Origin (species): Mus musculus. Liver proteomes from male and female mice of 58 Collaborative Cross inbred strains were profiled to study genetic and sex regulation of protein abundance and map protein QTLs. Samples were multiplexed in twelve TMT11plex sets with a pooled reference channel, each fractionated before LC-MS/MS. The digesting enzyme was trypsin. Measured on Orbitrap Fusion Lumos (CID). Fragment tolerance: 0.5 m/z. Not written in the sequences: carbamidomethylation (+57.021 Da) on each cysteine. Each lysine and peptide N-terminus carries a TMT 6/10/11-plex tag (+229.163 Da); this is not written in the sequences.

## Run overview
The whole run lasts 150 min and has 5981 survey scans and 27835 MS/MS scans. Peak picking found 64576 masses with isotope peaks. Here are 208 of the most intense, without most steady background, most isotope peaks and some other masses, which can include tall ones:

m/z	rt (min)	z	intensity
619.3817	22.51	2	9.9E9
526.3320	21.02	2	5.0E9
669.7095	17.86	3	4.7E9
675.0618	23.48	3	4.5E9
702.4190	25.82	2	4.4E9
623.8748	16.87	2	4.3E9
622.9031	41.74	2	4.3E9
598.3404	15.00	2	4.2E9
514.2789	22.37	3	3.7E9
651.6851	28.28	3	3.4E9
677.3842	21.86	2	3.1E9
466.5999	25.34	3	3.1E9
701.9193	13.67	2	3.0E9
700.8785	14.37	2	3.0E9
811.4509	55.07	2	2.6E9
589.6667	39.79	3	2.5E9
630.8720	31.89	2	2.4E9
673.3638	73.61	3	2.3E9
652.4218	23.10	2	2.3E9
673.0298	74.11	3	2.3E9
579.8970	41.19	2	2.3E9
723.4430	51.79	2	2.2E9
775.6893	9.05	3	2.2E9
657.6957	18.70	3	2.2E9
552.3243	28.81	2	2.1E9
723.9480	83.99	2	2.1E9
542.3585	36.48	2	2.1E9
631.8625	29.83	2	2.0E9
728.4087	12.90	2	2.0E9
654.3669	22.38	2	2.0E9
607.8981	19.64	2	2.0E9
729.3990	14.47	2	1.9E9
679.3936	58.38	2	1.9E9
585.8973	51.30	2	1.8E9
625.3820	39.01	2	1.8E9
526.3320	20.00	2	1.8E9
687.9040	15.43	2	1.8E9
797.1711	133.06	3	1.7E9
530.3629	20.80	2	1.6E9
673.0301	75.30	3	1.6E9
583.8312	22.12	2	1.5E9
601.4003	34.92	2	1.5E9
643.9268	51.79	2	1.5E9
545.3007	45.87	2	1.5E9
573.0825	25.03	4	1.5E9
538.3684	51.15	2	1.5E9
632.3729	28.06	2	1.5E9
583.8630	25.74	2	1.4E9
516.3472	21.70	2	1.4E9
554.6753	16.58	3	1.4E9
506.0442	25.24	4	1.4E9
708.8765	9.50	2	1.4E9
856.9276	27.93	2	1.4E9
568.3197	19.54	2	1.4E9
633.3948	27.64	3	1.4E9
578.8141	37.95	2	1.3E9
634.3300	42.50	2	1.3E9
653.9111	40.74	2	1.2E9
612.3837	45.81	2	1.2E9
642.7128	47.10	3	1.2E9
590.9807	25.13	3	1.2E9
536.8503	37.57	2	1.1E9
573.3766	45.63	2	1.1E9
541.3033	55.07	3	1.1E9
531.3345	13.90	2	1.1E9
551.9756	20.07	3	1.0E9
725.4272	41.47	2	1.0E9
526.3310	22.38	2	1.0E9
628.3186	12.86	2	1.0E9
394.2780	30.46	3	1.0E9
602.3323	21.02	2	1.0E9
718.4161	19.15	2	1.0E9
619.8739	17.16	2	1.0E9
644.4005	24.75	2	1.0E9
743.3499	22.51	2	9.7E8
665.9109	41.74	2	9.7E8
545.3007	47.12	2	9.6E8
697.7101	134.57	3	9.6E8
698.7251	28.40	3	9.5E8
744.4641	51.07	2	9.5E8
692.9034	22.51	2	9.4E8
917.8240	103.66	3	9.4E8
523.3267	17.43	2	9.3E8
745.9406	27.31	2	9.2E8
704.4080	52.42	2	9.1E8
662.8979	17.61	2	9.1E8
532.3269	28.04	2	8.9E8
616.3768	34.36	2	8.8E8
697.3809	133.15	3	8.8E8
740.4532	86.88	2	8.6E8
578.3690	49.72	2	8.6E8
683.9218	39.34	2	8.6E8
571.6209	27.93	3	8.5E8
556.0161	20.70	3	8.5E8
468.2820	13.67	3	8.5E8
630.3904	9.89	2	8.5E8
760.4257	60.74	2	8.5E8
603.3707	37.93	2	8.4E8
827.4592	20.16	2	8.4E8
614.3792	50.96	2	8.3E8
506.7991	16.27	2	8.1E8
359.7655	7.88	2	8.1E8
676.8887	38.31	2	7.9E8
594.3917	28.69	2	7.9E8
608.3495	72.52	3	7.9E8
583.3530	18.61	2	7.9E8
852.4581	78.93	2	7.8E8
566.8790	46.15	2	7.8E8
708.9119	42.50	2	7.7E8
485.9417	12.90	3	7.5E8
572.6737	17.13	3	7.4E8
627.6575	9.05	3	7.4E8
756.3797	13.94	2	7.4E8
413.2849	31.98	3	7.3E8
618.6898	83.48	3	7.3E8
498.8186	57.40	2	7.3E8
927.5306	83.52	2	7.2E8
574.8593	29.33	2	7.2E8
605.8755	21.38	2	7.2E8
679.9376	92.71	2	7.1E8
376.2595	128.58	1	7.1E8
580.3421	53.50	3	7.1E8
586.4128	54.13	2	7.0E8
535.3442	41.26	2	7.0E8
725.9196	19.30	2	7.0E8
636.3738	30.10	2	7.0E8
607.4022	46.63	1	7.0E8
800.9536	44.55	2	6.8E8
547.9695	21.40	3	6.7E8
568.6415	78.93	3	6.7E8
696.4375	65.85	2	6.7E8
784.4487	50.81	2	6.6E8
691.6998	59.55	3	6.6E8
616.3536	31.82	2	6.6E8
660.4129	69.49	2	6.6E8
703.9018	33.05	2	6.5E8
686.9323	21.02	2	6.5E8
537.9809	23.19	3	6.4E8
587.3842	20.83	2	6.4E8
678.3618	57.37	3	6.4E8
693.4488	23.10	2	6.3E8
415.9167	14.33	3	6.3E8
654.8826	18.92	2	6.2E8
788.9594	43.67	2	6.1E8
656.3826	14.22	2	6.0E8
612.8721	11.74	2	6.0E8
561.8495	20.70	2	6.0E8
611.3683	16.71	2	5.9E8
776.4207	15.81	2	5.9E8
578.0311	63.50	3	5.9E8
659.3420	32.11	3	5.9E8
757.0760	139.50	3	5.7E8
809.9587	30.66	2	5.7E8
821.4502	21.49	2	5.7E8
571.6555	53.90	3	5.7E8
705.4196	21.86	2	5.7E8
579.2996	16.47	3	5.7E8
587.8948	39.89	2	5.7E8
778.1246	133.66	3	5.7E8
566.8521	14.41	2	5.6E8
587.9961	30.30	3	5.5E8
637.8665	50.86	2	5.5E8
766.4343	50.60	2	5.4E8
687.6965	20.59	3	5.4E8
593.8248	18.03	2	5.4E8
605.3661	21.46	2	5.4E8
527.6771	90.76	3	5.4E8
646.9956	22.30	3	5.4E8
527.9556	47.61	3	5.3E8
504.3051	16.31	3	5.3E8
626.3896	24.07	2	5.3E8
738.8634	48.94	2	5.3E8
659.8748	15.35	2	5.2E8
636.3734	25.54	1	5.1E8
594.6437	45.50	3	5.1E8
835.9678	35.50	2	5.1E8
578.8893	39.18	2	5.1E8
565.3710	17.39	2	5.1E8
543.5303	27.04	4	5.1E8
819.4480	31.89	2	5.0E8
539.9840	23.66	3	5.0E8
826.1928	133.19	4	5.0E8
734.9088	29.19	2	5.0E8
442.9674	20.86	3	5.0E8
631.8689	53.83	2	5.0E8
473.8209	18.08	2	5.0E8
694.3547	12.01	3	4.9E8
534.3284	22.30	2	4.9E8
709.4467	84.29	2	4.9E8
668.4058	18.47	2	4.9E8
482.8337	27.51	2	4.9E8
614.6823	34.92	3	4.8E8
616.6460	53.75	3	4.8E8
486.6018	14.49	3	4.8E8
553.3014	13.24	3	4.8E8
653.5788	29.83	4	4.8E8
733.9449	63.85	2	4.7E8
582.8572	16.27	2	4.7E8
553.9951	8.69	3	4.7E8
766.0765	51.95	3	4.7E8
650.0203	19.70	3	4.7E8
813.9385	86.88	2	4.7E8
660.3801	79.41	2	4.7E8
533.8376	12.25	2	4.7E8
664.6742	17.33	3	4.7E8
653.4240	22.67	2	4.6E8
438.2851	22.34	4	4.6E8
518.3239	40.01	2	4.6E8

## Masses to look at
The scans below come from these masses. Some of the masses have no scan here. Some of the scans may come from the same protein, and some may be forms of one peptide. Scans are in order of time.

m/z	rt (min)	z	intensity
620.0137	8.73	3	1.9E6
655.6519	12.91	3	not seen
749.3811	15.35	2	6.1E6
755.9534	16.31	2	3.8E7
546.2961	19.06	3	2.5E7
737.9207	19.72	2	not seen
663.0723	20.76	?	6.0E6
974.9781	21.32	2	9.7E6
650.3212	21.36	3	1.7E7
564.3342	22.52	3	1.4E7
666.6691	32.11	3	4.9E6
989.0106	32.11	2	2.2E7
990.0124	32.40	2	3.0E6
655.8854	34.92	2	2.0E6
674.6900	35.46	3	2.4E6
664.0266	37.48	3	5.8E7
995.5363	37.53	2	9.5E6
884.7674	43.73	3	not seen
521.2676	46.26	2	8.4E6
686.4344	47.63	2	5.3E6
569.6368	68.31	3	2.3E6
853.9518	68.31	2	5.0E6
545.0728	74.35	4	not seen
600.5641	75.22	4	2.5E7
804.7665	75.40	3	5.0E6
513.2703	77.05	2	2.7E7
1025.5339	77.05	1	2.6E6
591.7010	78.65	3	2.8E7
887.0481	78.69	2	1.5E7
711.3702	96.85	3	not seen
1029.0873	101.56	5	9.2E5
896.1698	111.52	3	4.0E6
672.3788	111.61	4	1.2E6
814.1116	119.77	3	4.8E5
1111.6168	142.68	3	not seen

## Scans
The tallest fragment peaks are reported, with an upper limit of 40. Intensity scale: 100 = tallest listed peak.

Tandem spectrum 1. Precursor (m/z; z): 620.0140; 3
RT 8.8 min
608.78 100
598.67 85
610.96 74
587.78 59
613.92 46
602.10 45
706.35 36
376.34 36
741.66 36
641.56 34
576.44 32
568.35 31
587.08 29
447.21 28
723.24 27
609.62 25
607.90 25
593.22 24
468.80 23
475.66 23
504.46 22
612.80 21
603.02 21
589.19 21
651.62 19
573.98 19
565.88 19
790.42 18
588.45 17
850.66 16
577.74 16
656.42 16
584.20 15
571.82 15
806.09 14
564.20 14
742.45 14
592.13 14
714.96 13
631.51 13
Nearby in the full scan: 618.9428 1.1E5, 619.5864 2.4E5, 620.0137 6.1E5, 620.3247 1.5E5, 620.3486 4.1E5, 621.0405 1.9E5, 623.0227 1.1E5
Identified fragments: y1 +K = 376.34; y2 +A = 447.21; y4 +M[+15.9949]E = 723.24; b3 +HII = 593.22; b7^2 = 468.80; b8^2 +A = 504.46; b9^2 +Q = 568.35; b10^2 +M[+15.9949] = 641.56; b11^2 +E = 706.35; b12^2 +A = 741.66; y9^2 or y3 = 576.44; p-H2O^3 = 613.92
Peptide call: HIINSAAAQM[+15.9949]EAK (prob. 0.99)

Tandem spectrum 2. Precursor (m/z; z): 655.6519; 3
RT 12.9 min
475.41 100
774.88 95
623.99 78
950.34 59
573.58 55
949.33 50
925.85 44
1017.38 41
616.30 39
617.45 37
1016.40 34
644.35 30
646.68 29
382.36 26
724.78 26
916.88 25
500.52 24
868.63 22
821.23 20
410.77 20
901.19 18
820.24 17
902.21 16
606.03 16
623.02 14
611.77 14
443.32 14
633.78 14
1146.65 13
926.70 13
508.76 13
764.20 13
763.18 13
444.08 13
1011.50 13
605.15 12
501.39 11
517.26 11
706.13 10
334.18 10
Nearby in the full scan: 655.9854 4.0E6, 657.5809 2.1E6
Identified fragments: y6 = 605.15; y8 +SQ = 820.24; y10 +PV = 1016.40; b3 +SSI = 517.26; b4 +V = 616.30; b7 +M[+15.9949]GE = 949.33; b7^2 = 475.41; b9^2 +PV = 573.58; b15^2 = 868.63; b16^2 +N = 925.85; b6^2 or y8^2 = 410.77
Peptide call: SSIVM[+15.9949]GEPVSQSSNSNP (prob. 0.90)

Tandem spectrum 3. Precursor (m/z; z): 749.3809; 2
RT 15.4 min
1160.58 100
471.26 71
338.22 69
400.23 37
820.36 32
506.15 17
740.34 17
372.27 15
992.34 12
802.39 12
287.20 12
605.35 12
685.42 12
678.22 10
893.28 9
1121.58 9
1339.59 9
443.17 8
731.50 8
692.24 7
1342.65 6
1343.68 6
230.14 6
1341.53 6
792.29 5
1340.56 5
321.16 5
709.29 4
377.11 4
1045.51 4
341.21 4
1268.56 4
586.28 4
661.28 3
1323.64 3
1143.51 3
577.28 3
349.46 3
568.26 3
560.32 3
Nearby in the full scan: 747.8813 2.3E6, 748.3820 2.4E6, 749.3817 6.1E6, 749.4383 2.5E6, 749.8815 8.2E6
Identified fragments: y2 +YR = 338.22; y5 +PQD = 678.22; y7 +SQ = 893.28; y8 +V = 992.34; y9 +E = 1121.58; b1 +F = 377.11; b2 +E = 506.15; b3 +V = 605.35; b4 +S = 692.24; b5 +Q = 820.36; b7 +PQ = 1045.51; b8 +D = 1160.58; b9 +Y = 1323.64; y2-NH3 = 321.16; y5-NH3 = 661.28; b5-H2O = 802.39; b8-NH3 = 1143.51; a3 = 577.28; a5 = 792.29; p-H2O^2 = 740.34
Peptide call: FEVSQPQDYR (prob. 0.99)

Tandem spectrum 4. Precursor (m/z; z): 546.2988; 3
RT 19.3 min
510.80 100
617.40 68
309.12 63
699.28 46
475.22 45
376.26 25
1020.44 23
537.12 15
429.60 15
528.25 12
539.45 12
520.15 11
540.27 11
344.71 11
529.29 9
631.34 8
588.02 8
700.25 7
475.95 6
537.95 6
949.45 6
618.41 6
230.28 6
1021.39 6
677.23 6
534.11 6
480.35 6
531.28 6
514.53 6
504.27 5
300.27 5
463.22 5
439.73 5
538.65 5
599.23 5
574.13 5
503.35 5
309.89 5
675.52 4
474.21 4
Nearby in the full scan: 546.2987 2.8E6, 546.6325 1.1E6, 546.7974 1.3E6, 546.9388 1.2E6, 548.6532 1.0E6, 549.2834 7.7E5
Identified fragments: y1 +K = 376.26; y2 +S = 463.22; y3 +G = 520.15; y4 +P = 617.40; y4^2 = 309.12; y5^2 +A = 344.71; b5^2 = 439.73; b6 +A = 949.45; b6^2 = 475.22; b7 +A = 1020.44; b7^2 = 510.80; b9^2 +PG = 588.02; b10^2 +S = 631.34; y3-NH3 = 503.35; y4 iso1 = 618.41; b7 iso1 = 1021.39
Peptide call: ILDM[+15.9949]CAAPGSK (prob. 0.99)

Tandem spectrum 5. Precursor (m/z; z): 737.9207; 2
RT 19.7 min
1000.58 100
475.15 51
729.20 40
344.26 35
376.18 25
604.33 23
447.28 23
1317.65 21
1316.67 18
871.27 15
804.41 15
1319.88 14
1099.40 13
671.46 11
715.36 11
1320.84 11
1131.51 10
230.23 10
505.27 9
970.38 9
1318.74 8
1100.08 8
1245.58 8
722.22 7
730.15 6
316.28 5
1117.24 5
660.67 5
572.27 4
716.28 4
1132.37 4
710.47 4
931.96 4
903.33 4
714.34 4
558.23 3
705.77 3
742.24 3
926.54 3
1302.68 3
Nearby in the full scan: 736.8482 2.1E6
Identified fragments: y1 +K = 376.18; y2 +E = 505.27; y3 +V = 604.33; y5 +AE = 804.41; y6 +V = 903.33; y7 +P = 1000.58; y8 +M = 1131.51; b1 +N = 344.26; b2 +M = 475.15; b3 +P = 572.27; b4 +V = 671.46; b5 +A = 742.24; b6 +E = 871.27; b7 +V = 970.38; b8 +E = 1099.40; y4-H2O = 715.36; a1 = 316.28; a2 = 447.28; a5 = 714.34; p-H2O^2 = 729.20; y8 iso1 = 1132.37
Peptide call: NMPVAEVEK (prob. 0.99)

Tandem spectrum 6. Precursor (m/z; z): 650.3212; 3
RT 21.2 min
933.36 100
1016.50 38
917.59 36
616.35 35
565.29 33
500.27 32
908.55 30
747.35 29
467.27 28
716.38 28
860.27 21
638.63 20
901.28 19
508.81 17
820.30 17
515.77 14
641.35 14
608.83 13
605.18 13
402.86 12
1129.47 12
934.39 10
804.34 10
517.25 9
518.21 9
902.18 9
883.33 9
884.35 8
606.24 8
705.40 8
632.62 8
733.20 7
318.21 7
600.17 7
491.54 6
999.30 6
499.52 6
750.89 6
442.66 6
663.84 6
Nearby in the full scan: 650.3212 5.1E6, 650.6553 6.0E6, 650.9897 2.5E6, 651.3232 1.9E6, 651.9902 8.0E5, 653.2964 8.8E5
Compared with scan 2, this peptide measures about 15.99 Da lighter. The peaks in common include scan 2's b3, b4, y6, y8 and y10. Moved by the same mass, divided by the ion's charge: scan 2's b7 to 933.36, b7^2 to 467.27, b9^2 to 565.29, b15^2 to 860.27, b16^2 to 917.59.
Identified fragments: y6 = 605.18; y7 +Q = 733.20; y8 +S = 820.30; y10 +PV = 1016.50; b3 +SSI = 517.25; b4 +V = 616.35; b5 +M = 747.35; b6 +G = 804.34; b6^2 = 402.86; b7 +E = 933.36; b7^2 = 467.27; b8^2 +P = 515.77; b9 +V = 1129.47; b9^2 = 565.29; b10^2 +S = 608.83; b12^2 +QS = 716.38; b15^2 +SNS = 860.27; b16^2 +N = 917.59; y10-NH3 = 999.30; b11-H2O^2 = 663.84; b13-H2O^2 = 750.89; b16-H2O^2 = 908.55; b7 iso1 = 934.39
Peptide call: SSIVMGEPVSQSSNSNP (prob. 0.99)

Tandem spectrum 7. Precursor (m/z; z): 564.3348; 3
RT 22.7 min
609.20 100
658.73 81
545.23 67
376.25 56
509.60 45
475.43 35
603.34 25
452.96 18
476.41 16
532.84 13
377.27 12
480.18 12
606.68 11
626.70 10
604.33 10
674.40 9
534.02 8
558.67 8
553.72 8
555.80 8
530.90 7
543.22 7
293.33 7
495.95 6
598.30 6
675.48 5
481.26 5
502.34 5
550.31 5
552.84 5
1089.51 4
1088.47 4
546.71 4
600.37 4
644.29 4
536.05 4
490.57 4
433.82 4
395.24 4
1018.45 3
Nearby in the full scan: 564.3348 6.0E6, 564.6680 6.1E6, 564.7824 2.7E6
Identified fragments: y1 +K = 376.25; y2 +V = 475.43; y3 +Q = 603.34; y9^2 = 606.68; b2 +HL = 480.18; b5^2 +PPD = 395.24; b6^2 +D = 452.96; b8 +LA = 1088.47; b8^2 = 545.23; b9^2 +Q = 609.20; b10^2 +V = 658.73; y7^2 or b7^2 = 509.60; y4 or b4 = 674.40; y1 iso1 = 377.27; b2 iso1 = 481.26; y3 iso1 = 604.33
Peptide call: HLPPDDLAQVK (prob. 0.99)

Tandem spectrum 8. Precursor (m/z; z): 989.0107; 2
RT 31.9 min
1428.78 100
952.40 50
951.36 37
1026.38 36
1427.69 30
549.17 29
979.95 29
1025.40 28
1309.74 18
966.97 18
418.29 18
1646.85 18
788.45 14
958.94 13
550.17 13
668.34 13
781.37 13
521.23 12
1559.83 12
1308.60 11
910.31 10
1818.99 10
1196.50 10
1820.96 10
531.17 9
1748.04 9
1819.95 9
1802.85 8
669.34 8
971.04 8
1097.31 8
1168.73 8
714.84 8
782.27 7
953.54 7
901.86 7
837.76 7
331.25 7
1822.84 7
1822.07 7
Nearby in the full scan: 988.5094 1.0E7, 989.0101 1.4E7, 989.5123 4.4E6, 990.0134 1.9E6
Identified fragments: y5 = 668.34; y6 +I = 781.37; y8 +AV = 951.36; y12 = 1427.69; b1 +T = 331.25; b2 +S = 418.29; b3 +M = 549.17; b6 +PYT = 910.31; b7 +D = 1025.40; b10 +AVI = 1308.60; b13^2 +HEV = 837.76; b14^2 +Q = 901.86; a3 = 521.23; y4 or b3-H2O = 531.17; b3 iso1 = 550.17; y6 iso1 = 782.27
Peptide call: TSMPYTDAVIHEVQR as its M+1 isotope (prob. 0.80); alternatively TSMPYTDAVIHEVQ[+0.9840]R (prob. 0.20)
The extra dalton could be deamidation or an isotope peak.

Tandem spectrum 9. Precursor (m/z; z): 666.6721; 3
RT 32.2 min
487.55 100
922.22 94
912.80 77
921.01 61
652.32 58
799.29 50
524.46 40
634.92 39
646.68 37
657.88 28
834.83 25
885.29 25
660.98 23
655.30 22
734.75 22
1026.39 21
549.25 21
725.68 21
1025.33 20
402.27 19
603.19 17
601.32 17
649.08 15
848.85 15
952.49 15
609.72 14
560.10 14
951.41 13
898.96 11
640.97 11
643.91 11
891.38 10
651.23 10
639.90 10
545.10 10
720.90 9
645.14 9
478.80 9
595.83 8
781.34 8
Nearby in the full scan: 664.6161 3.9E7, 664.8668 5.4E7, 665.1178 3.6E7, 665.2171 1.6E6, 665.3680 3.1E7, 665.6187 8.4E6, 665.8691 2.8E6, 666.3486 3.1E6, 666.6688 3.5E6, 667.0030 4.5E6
Identified fragments: y3 +VQR = 402.27; y6 +IHE = 781.34; y8 +AV = 951.41; y9^2 +D[+21.9819] = 545.10; y14^2 = 834.83; b3 +TSM = 549.25; b7^2 = 524.46; b8^2 +A = 560.10; b9^2 +V = 609.72; b11^2 +IH = 734.75; b12^2 +E = 799.29; b13^2 +V = 848.85; b14^2 +Q = 912.80; y12^2 or b11-H2O^2 = 725.68; p-H2O^3 = 660.98
Peptide call: TSMPYTDAVIHEVQR and a sodium ion in place of a proton (+21.982 Da), position not fixed by the fragments (prob. 0.90)

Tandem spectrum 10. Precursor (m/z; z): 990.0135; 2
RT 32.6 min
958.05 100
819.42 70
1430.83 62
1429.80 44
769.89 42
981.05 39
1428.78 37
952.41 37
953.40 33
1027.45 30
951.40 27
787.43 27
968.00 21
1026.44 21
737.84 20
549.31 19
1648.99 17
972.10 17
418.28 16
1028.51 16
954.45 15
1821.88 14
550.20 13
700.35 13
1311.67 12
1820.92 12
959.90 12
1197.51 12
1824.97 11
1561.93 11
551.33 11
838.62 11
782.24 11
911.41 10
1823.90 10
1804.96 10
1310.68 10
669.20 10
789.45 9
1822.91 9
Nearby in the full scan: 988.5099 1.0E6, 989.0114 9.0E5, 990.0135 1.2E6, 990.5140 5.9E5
Identified fragments: y8 = 951.40; b2 +TS = 418.28; b3 +M = 549.31
Peptide call: TSMPYTDAVIHEVQR as its M+3 isotope (prob. 0.25); alternatively TSMPYTDAVIHEVQ[+0.9840]R as its M+2 isotope (prob. 0.10)
The extra dalton could be deamidation or an isotope peak.

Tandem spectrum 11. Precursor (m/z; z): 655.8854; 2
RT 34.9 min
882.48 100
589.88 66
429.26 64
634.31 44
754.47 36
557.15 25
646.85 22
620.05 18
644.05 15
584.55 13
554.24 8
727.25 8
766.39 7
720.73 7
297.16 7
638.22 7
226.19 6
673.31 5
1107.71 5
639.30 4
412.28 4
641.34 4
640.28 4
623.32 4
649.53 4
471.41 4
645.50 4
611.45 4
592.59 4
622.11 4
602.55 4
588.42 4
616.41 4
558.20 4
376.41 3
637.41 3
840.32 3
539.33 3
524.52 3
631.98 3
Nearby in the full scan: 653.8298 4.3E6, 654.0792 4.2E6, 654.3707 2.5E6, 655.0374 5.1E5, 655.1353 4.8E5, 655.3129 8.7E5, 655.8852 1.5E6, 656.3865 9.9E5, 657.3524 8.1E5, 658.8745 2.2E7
Identified fragments: y4 = 429.26; y5 +Q = 557.15; y7 +GI = 727.25; y8 +L = 840.32; b2 +QL = 471.41; b3 +L = 584.55; b4 +G = 641.34; b5 +I = 754.47; b6 +Q = 882.48; b8 +PQ = 1107.71; y4-NH3 = 412.28; b4-H2O = 623.32; p-H2O^2 = 646.85; y5 iso1 = 558.20
Peptide call: QLLGIQPQAN (prob. 0.99)

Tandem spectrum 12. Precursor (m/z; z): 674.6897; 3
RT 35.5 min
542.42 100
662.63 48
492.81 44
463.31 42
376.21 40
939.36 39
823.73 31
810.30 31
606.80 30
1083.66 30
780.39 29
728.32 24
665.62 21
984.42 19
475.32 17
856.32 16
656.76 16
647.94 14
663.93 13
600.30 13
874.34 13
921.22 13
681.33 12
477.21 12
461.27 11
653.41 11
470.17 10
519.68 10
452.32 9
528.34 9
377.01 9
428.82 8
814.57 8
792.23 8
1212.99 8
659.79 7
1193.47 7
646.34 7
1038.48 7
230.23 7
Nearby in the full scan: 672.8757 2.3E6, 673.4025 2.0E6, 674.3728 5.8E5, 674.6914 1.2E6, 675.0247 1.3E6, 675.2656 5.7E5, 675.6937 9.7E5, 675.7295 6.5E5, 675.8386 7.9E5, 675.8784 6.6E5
Identified fragments: y1 +K = 376.21; y2 +S = 463.31; y3 +W[+31.9898] = 681.33; y4 +E = 810.30; y5 +E = 939.36; y6 +V = 1038.48; y6^2 = 519.68; y8^2 +QQ = 647.94; b3 +EQL = 600.30; b4 +Q = 728.32; b5 +Q = 856.32; b5^2 = 428.82; b6 +Q = 984.42; b6^2 = 492.81; b7 +V = 1083.66; b7^2 = 542.42; b8^2 +E = 606.80; b10^2 +EW[+31.9898] = 780.39; b11^2 +S = 823.73; y4-H2O = 792.23; b2-NH3 or y5^2 = 470.17
Peptide call: EQLQQQVEEW[+31.9898]SK (prob. 0.90)

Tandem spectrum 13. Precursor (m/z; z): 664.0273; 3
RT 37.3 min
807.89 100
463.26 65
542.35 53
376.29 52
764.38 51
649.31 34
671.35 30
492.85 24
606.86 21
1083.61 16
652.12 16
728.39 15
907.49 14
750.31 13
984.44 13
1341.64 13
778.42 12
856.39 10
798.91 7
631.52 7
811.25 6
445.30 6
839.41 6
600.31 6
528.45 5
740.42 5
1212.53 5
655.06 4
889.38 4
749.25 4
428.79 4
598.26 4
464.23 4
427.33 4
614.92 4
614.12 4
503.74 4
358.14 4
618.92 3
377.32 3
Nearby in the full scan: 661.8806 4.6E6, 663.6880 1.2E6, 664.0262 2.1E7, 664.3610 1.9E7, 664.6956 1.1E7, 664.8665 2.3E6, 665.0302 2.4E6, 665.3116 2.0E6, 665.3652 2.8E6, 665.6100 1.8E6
Relative to scan 12, this peptide measures about 31.99 Da lighter. Shared peaks include scan 12's b5, b6, b6^2, b7, b7^2, b8^2, y1 and y2. Moved by the same mass, divided by the ion's charge: that scan's b10^2 to 764.38, b11^2 to 807.89, y3 to 649.31, y4 to 778.42, y5 to 907.49.
Identified fragments: y1 +K = 376.29; y2 +S = 463.26; y3 +W = 649.31; y4 +E = 778.42; y5 +E = 907.49; y6^2 +V = 503.74; b3 +EQL = 600.31; b4 +Q = 728.39; b5 +Q = 856.39; b6 +Q = 984.44; b6^2 = 492.85; b7 +V = 1083.61; b7^2 = 542.35; b8 +E = 1212.53; b8^2 = 606.86; b9 +E = 1341.64; b9^2 = 671.35; b10^2 +W = 764.38; b11^2 +S = 807.89; y1-H2O = 358.14; y2-H2O = 445.30; y5-H2O = 889.38; b5-NH3 = 839.41; b11-H2O^2 = 798.91; y1 iso1 = 377.32; y2 iso1 = 464.23
Peptide call: EQLQQQVEEWSK (prob. 0.99)

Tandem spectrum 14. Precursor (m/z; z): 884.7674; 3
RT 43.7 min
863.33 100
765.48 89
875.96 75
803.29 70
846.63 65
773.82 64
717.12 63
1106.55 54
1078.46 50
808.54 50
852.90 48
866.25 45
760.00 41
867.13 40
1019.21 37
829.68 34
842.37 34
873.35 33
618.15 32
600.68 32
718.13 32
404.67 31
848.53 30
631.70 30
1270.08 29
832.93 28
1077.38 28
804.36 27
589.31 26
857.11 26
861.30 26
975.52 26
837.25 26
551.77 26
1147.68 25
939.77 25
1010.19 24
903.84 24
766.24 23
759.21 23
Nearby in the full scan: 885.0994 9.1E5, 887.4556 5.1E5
Identified fragments: y5 = 589.31; y7 +QE = 846.63; y8 +E = 975.52; y9 +M = 1106.55; b5 = 808.54; b6 +M = 939.77; b7^2 +Y = 551.77; b8^2 +C = 631.70; b11^2 +NGL = 773.82; b13^2 +ME = 903.84; y14-H2O^2 = 848.53
Peptide call: IEQHAMYCNGLMEQETVLTR (prob. 0.99)

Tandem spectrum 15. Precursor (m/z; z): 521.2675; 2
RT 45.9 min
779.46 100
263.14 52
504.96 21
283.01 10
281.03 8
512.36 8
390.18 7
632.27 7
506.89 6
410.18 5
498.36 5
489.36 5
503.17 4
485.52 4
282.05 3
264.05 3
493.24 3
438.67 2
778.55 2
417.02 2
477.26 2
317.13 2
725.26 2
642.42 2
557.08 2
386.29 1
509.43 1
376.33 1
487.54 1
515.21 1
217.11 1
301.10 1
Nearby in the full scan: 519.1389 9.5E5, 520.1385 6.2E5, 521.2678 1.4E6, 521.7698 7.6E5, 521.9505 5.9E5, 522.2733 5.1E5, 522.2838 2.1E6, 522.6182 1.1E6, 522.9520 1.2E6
Identified fragments: y2 +PF = 263.14; y3 +M[+15.9949] = 410.18; b4 = 632.27; b5 +M[+15.9949] = 779.46; p-H2O^2 = 512.36
Peptide call: SPAFM[+15.9949]PF (prob. 0.95)

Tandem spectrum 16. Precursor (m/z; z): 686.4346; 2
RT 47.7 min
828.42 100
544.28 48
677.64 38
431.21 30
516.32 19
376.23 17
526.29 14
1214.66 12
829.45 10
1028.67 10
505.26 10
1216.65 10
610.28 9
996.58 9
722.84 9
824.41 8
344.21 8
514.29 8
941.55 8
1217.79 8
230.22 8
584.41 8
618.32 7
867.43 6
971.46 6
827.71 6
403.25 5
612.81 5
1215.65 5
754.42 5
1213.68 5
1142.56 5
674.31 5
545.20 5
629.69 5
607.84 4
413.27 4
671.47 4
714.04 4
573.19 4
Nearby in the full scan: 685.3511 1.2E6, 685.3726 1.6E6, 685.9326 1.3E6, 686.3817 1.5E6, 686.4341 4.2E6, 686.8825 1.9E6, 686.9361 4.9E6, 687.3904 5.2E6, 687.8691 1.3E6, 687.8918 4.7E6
Identified fragments: y1 +K = 376.23; y2 +E = 505.26; y3 +L = 618.32; y5 +PL = 828.42; y6 +I = 941.55; y7 +S = 1028.67; b1 +N = 344.21; b2 +S = 431.21; b3 +I = 544.28; b5 +PL = 754.42; b6 +L = 867.43; b7 +E = 996.58; b2-H2O = 413.27; b3-H2O = 526.29; a2 = 403.25; a3 = 516.32; p-H2O^2 = 677.64; b3 iso1 = 545.20; y5 iso1 = 829.45
Peptide call: NSIPLLEK (prob. 0.99)

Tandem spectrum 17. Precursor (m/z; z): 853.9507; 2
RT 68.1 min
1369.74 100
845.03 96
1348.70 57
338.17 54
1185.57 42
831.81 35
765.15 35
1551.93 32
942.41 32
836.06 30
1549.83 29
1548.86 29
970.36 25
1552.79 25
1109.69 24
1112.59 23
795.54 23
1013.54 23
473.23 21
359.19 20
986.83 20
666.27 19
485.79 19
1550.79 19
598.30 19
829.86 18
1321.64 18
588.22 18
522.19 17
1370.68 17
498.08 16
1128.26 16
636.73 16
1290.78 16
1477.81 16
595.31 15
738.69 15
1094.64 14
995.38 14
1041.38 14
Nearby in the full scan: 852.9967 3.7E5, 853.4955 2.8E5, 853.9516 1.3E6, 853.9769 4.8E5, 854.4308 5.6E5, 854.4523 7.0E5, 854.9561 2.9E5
Identified fragments: y5 = 595.31; y7 +TV = 795.54; y8 +F = 942.41; y11 +GSV = 1185.57; y12 +Y = 1348.70; b1 +E = 359.19; b2 +Y = 522.19; b4 +GS = 666.27; b7 +VFT = 1013.54; b8 +V = 1112.59; b8-H2O = 1094.64; p-H2O^2 = 845.03
Peptide call: EYGSVFTVYLGSR (prob. 0.99)

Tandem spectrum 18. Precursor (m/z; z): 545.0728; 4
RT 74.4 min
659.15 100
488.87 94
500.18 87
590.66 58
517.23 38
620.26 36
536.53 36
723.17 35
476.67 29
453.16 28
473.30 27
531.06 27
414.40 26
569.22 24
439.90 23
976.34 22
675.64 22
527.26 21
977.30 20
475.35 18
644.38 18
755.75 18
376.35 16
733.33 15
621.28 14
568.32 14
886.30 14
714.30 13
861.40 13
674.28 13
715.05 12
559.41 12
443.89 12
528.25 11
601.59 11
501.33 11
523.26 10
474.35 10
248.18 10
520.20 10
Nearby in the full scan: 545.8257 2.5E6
Identified fragments: -
Peptide call: no confident match

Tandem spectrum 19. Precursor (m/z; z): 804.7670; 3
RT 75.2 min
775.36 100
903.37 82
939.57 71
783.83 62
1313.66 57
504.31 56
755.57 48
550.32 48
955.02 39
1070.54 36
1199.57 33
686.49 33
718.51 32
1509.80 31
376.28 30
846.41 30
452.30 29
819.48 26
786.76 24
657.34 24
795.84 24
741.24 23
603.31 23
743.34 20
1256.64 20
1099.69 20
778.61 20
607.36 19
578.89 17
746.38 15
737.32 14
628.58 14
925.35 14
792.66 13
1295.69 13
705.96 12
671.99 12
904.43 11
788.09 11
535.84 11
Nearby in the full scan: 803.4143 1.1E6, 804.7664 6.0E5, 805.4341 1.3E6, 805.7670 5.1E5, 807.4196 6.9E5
Identified fragments: y1 +K = 376.28; y2 +Q = 504.31; y3 +V = 603.31; y4 +D = 718.51; y5 +G = 775.36; y6 +A = 846.41; y7 +G = 903.37; y7^2 = 452.30; y9 +PV = 1099.69; y9^2 = 550.32; y10^2 +G = 578.89; y11^2 +G = 607.36; y12^2 +E = 671.99; y13^2 +M = 737.32; y14^2 +V = 786.76; b4 = 686.49; b5 +G = 743.34; b7 +PV = 939.57; b8 +M = 1070.54; b8^2 = 535.84; b9 +E = 1199.57; b10 +G = 1256.64; b10^2 = 628.58; b11 +G = 1313.66; b11^2 = 657.34; b12^2 +P = 705.96; b13 +V = 1509.80; b13^2 = 755.57; b14^2 +G = 783.83; b15^2 +A = 819.48; b18^2 +GDV = 955.02; b11-H2O = 1295.69; b13-H2O^2 = 746.38; y7 iso1 = 904.43
Peptide call: DIDLGPVMEGGPVGAGDVQK (prob. 0.99)

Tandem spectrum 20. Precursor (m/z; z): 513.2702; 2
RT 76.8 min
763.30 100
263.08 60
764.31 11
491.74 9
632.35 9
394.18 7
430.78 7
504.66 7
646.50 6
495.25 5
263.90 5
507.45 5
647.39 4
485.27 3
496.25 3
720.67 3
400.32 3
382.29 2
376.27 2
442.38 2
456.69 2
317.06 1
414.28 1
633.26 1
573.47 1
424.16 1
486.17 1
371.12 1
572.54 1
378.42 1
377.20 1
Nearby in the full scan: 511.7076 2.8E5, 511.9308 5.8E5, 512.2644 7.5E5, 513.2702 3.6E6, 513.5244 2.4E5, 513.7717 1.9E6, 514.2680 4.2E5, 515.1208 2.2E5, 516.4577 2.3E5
Against scan 15, the neutral mass is about 15.99 Da lighter. Shared peaks include scan 15's b4 and y2. Shifted by that mass: scan 15's b5 to 763.30, y3 to 394.18.
Identified fragments: y2 +PF = 263.08; y3 +M = 394.18; b2 +SP = 414.28; b3 +A = 485.27; b4 +F = 632.35; b5 +M = 763.30; b3 iso1 = 486.17; b4 iso1 = 633.26; b5 iso1 = 764.31
Peptide call: SPAFMPF (prob. 0.98)

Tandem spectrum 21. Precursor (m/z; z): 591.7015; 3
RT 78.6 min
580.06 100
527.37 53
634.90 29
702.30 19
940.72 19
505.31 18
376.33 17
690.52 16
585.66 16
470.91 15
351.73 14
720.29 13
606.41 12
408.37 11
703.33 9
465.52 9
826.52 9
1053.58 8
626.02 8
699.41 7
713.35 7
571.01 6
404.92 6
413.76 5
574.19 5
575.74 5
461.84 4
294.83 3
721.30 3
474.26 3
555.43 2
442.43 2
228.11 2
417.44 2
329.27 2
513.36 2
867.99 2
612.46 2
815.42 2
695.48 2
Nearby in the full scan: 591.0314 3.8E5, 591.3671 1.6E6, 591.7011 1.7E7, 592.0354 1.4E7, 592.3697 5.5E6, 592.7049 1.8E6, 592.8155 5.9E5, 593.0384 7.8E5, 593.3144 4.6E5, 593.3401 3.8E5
Identified fragments: y1 +K = 376.33; y2 +E = 505.31; y3 +T = 606.41; y4 +N = 720.29; y5^2 +L = 417.44; y6^2 +N = 474.26; b1 +V = 329.27; b2 +I = 442.43; b3 +L = 555.43; b4 +G = 612.46; b5 +T = 713.35; b6 +L = 826.52; b6^2 = 413.76; b7 +N = 940.72; b7^2 = 470.91; b8 +L = 1053.58; b10^2 +NT = 634.90; b11^2 +E = 699.41; y4-H2O = 702.30; y5-H2O = 815.42; y6-H2O^2 = 465.52; b5-H2O = 695.48; b6-H2O^2 = 404.92; b7-H2O^2 = 461.84; b10-H2O^2 = 626.02; b11-H2O^2 = 690.52; a3 or b8^2 = 527.37; p-H2O^3 = 585.66; y4-H2O iso1 = 703.33; y4 iso1 = 721.30
Peptide call: VILGTLNLNTEK (prob. 0.99)

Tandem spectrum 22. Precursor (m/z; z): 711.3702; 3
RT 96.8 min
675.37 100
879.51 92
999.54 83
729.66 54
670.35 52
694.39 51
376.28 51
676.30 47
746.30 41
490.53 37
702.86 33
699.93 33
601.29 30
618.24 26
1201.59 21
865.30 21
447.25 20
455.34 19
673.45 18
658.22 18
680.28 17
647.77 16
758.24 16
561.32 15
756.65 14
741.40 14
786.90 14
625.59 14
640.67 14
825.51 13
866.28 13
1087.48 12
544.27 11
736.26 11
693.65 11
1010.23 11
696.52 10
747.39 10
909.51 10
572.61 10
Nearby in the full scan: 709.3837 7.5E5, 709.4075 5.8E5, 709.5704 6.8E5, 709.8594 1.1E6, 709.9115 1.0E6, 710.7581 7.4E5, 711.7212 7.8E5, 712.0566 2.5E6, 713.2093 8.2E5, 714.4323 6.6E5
Identified fragments: y1 +K = 376.28; y4 +DMN = 736.26; y5 +E = 865.30; b11^2 = 756.65; y2 or b2 = 490.53; y5 iso1 = 866.28
Peptide call: IFYLVADSEEDMNK (prob. 0.90)

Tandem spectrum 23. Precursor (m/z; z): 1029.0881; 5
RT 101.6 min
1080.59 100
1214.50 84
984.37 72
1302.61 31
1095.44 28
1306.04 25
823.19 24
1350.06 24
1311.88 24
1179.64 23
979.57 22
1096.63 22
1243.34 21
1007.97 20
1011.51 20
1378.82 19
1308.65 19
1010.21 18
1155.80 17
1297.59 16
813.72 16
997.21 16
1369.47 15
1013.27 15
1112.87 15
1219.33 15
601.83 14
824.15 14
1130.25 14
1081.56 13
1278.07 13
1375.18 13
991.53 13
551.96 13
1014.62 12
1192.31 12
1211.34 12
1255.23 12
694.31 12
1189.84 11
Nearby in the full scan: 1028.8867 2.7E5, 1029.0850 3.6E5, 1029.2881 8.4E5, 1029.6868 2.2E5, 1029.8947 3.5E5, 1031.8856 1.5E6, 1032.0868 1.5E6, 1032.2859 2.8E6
Identified fragments: -
Peptide call: no peptide assigned

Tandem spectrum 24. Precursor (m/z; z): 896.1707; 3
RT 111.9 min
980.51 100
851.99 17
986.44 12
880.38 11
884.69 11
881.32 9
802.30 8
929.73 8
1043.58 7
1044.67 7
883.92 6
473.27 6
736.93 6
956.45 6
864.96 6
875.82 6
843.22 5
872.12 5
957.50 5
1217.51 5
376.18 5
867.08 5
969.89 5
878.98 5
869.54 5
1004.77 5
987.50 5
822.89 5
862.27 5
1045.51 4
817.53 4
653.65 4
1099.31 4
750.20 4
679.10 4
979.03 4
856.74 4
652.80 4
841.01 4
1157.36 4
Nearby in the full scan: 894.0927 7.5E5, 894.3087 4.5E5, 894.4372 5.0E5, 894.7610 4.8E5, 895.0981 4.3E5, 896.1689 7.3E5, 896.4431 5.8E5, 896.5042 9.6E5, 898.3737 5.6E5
Identified fragments: y1 +K = 376.18; y5 = 750.20; y9 = 1217.51; y10^2 +S = 652.80; y16^2 = 979.03; b7 = 956.45; b8 +S = 1043.58; y6-NH3 = 862.27
Peptide call: QLASTLLSPLESPIQEASSEK (prob. 0.99)

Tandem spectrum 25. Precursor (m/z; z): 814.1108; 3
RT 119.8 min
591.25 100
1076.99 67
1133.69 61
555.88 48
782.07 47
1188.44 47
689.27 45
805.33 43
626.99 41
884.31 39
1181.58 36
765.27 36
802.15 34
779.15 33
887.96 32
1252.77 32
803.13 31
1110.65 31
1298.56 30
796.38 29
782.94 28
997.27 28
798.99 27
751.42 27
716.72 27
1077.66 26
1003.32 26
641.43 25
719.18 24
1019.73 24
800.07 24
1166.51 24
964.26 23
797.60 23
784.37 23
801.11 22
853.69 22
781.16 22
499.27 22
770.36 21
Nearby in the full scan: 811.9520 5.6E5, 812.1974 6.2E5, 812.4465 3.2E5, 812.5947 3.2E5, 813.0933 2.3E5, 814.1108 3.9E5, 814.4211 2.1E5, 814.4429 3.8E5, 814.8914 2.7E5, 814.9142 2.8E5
Identified fragments: y5 = 689.27; y8 +DAQ = 1003.32; y10 +GQ = 1188.44; y14^2 = 779.15; b4 = 641.43; b7 +AGD = 884.31; b8 +I = 997.27; b8^2 = 499.27; b9 +L = 1110.65; b10 +A = 1181.58; b10^2 = 591.25; b11 +A = 1252.77; b11^2 = 626.99; b13^2 +GQ = 719.18; b19^2 = 1076.99; b20^2 +L = 1133.69; b6-H2O = 751.42
Peptide call: NLALAGDILAAGQDAQCQLLR (prob. 0.90)

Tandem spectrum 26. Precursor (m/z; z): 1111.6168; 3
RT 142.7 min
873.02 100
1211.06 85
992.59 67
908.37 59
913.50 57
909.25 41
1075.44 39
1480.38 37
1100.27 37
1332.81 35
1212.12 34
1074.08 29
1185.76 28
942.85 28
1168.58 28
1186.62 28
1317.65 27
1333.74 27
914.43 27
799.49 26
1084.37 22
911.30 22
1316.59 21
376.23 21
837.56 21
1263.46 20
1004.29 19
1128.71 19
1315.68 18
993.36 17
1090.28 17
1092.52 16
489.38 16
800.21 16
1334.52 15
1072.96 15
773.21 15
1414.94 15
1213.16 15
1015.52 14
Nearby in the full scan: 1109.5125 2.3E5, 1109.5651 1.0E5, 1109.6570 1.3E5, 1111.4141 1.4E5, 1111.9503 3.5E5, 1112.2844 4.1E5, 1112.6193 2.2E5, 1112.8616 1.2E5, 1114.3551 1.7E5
Identified fragments: y1 +K = 376.23; y2 +I = 489.38; y6 = 913.50; y8 +NT = 1128.71; y9 +G = 1185.76; y10 +F = 1332.81; b6 = 911.30; b9 +TGV = 1168.58; b17^2 = 908.37; b23^2 = 1211.06; y5-NH3 or b14-H2O^2 = 799.49; y6 iso1 = 914.43; y10 iso1 = 1333.74
Peptide call: PM[+15.9949]NPLITGVFGATAGAASVFGNTPLDVIK (prob. 0.85)

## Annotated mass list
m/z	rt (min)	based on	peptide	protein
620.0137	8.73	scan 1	HIINSAAAQM[+15.9949]EAK	Mroh1
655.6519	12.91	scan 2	SSIVM[+15.9949]GEPVSQSSNSNP	Pnpt1
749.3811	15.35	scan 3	FEVSQPQDYR	Rin3
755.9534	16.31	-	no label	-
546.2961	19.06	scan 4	ILDM[+15.9949]CAAPGSK	Nsun2
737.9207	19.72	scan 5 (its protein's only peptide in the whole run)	NMPVAEVEK	Mtr (rests on one peptide)
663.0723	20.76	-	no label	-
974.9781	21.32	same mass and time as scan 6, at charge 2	SSIVMGEPVSQSSNSNP	Pnpt1
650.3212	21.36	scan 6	SSIVMGEPVSQSSNSNP	Pnpt1
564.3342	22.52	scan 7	HLPPDDLAQVK	Upb1
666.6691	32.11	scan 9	TSMPYTDAVIHEVQR and a sodium ion in place of a proton (+21.982 Da), position not fixed by the fragments	Cyp2f2
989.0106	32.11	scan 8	TSMPYTDAVIHEVQR as its M+1 isotope (uncertain)	Cyp2f2
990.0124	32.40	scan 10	TSMPYTDAVIHEVQR as its M+3 isotope (only a guess)	Cyp2f2, if the peptide is right
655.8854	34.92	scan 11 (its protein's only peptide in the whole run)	QLLGIQPQAN	Parp4 (rests on one peptide)
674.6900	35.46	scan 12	EQLQQQVEEW[+31.9898]SK	Mia3
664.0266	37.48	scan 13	EQLQQQVEEWSK	Mia3
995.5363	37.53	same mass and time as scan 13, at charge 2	EQLQQQVEEWSK	Mia3
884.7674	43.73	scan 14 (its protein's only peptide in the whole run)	IEQHAMYCNGLMEQETVLTR	Uimc1 (rests on one peptide)
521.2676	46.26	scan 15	SPAFM[+15.9949]PF	Cyp2f2
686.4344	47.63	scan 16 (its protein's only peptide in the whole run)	NSIPLLEK	Ttc7a (rests on one peptide)
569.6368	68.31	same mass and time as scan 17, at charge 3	EYGSVFTVYLGSR	Cyp2f2
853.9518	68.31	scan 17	EYGSVFTVYLGSR	Cyp2f2
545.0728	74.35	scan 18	no label	-
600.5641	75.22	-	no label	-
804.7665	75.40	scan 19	DIDLGPVMEGGPVGAGDVQK	Mia3
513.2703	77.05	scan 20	SPAFMPF	Cyp2f2
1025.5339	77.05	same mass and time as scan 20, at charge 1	SPAFMPF	Cyp2f2
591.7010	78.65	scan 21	VILGTLNLNTEK	Mia3
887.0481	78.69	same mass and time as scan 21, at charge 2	VILGTLNLNTEK	Mia3
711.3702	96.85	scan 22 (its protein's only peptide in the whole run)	IFYLVADSEEDMNK	Gab1 (rests on one peptide)
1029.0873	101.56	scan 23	no label	-
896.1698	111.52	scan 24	QLASTLLSPLESPIQEASSEK	Rin3
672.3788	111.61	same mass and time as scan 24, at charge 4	QLASTLLSPLESPIQEASSEK	Rin3
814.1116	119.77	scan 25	NLALAGDILAAGQDAQCQLLR	Preb
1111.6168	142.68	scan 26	PM[+15.9949]NPLITGVFGATAGAASVFGNTPLDVIK	Slc25a1

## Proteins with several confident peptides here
- Scans 3 and 24: 2 peptides of Ras and Rab interactor 3 (Rin3, P59729). These scans cover residues 470-490 and 910-919 of its 980 residues.
- Scans 8, 9, 15, 17 and 20: 3 peptides of Cytochrome P450 2F2 (Cyp2f2, P33267). These scans cover residues 61-73, 344-358 and 423-429 of its 491 residues. Scan 10 may belong here too.
- Scans 12, 13, 19 and 21: 3 peptides of Transport and Golgi organization protein 1 homolog (Mia3, Q8BI84). These scans cover residues 742-753, 1135-1154 and 1388-1399 of its 1930 residues.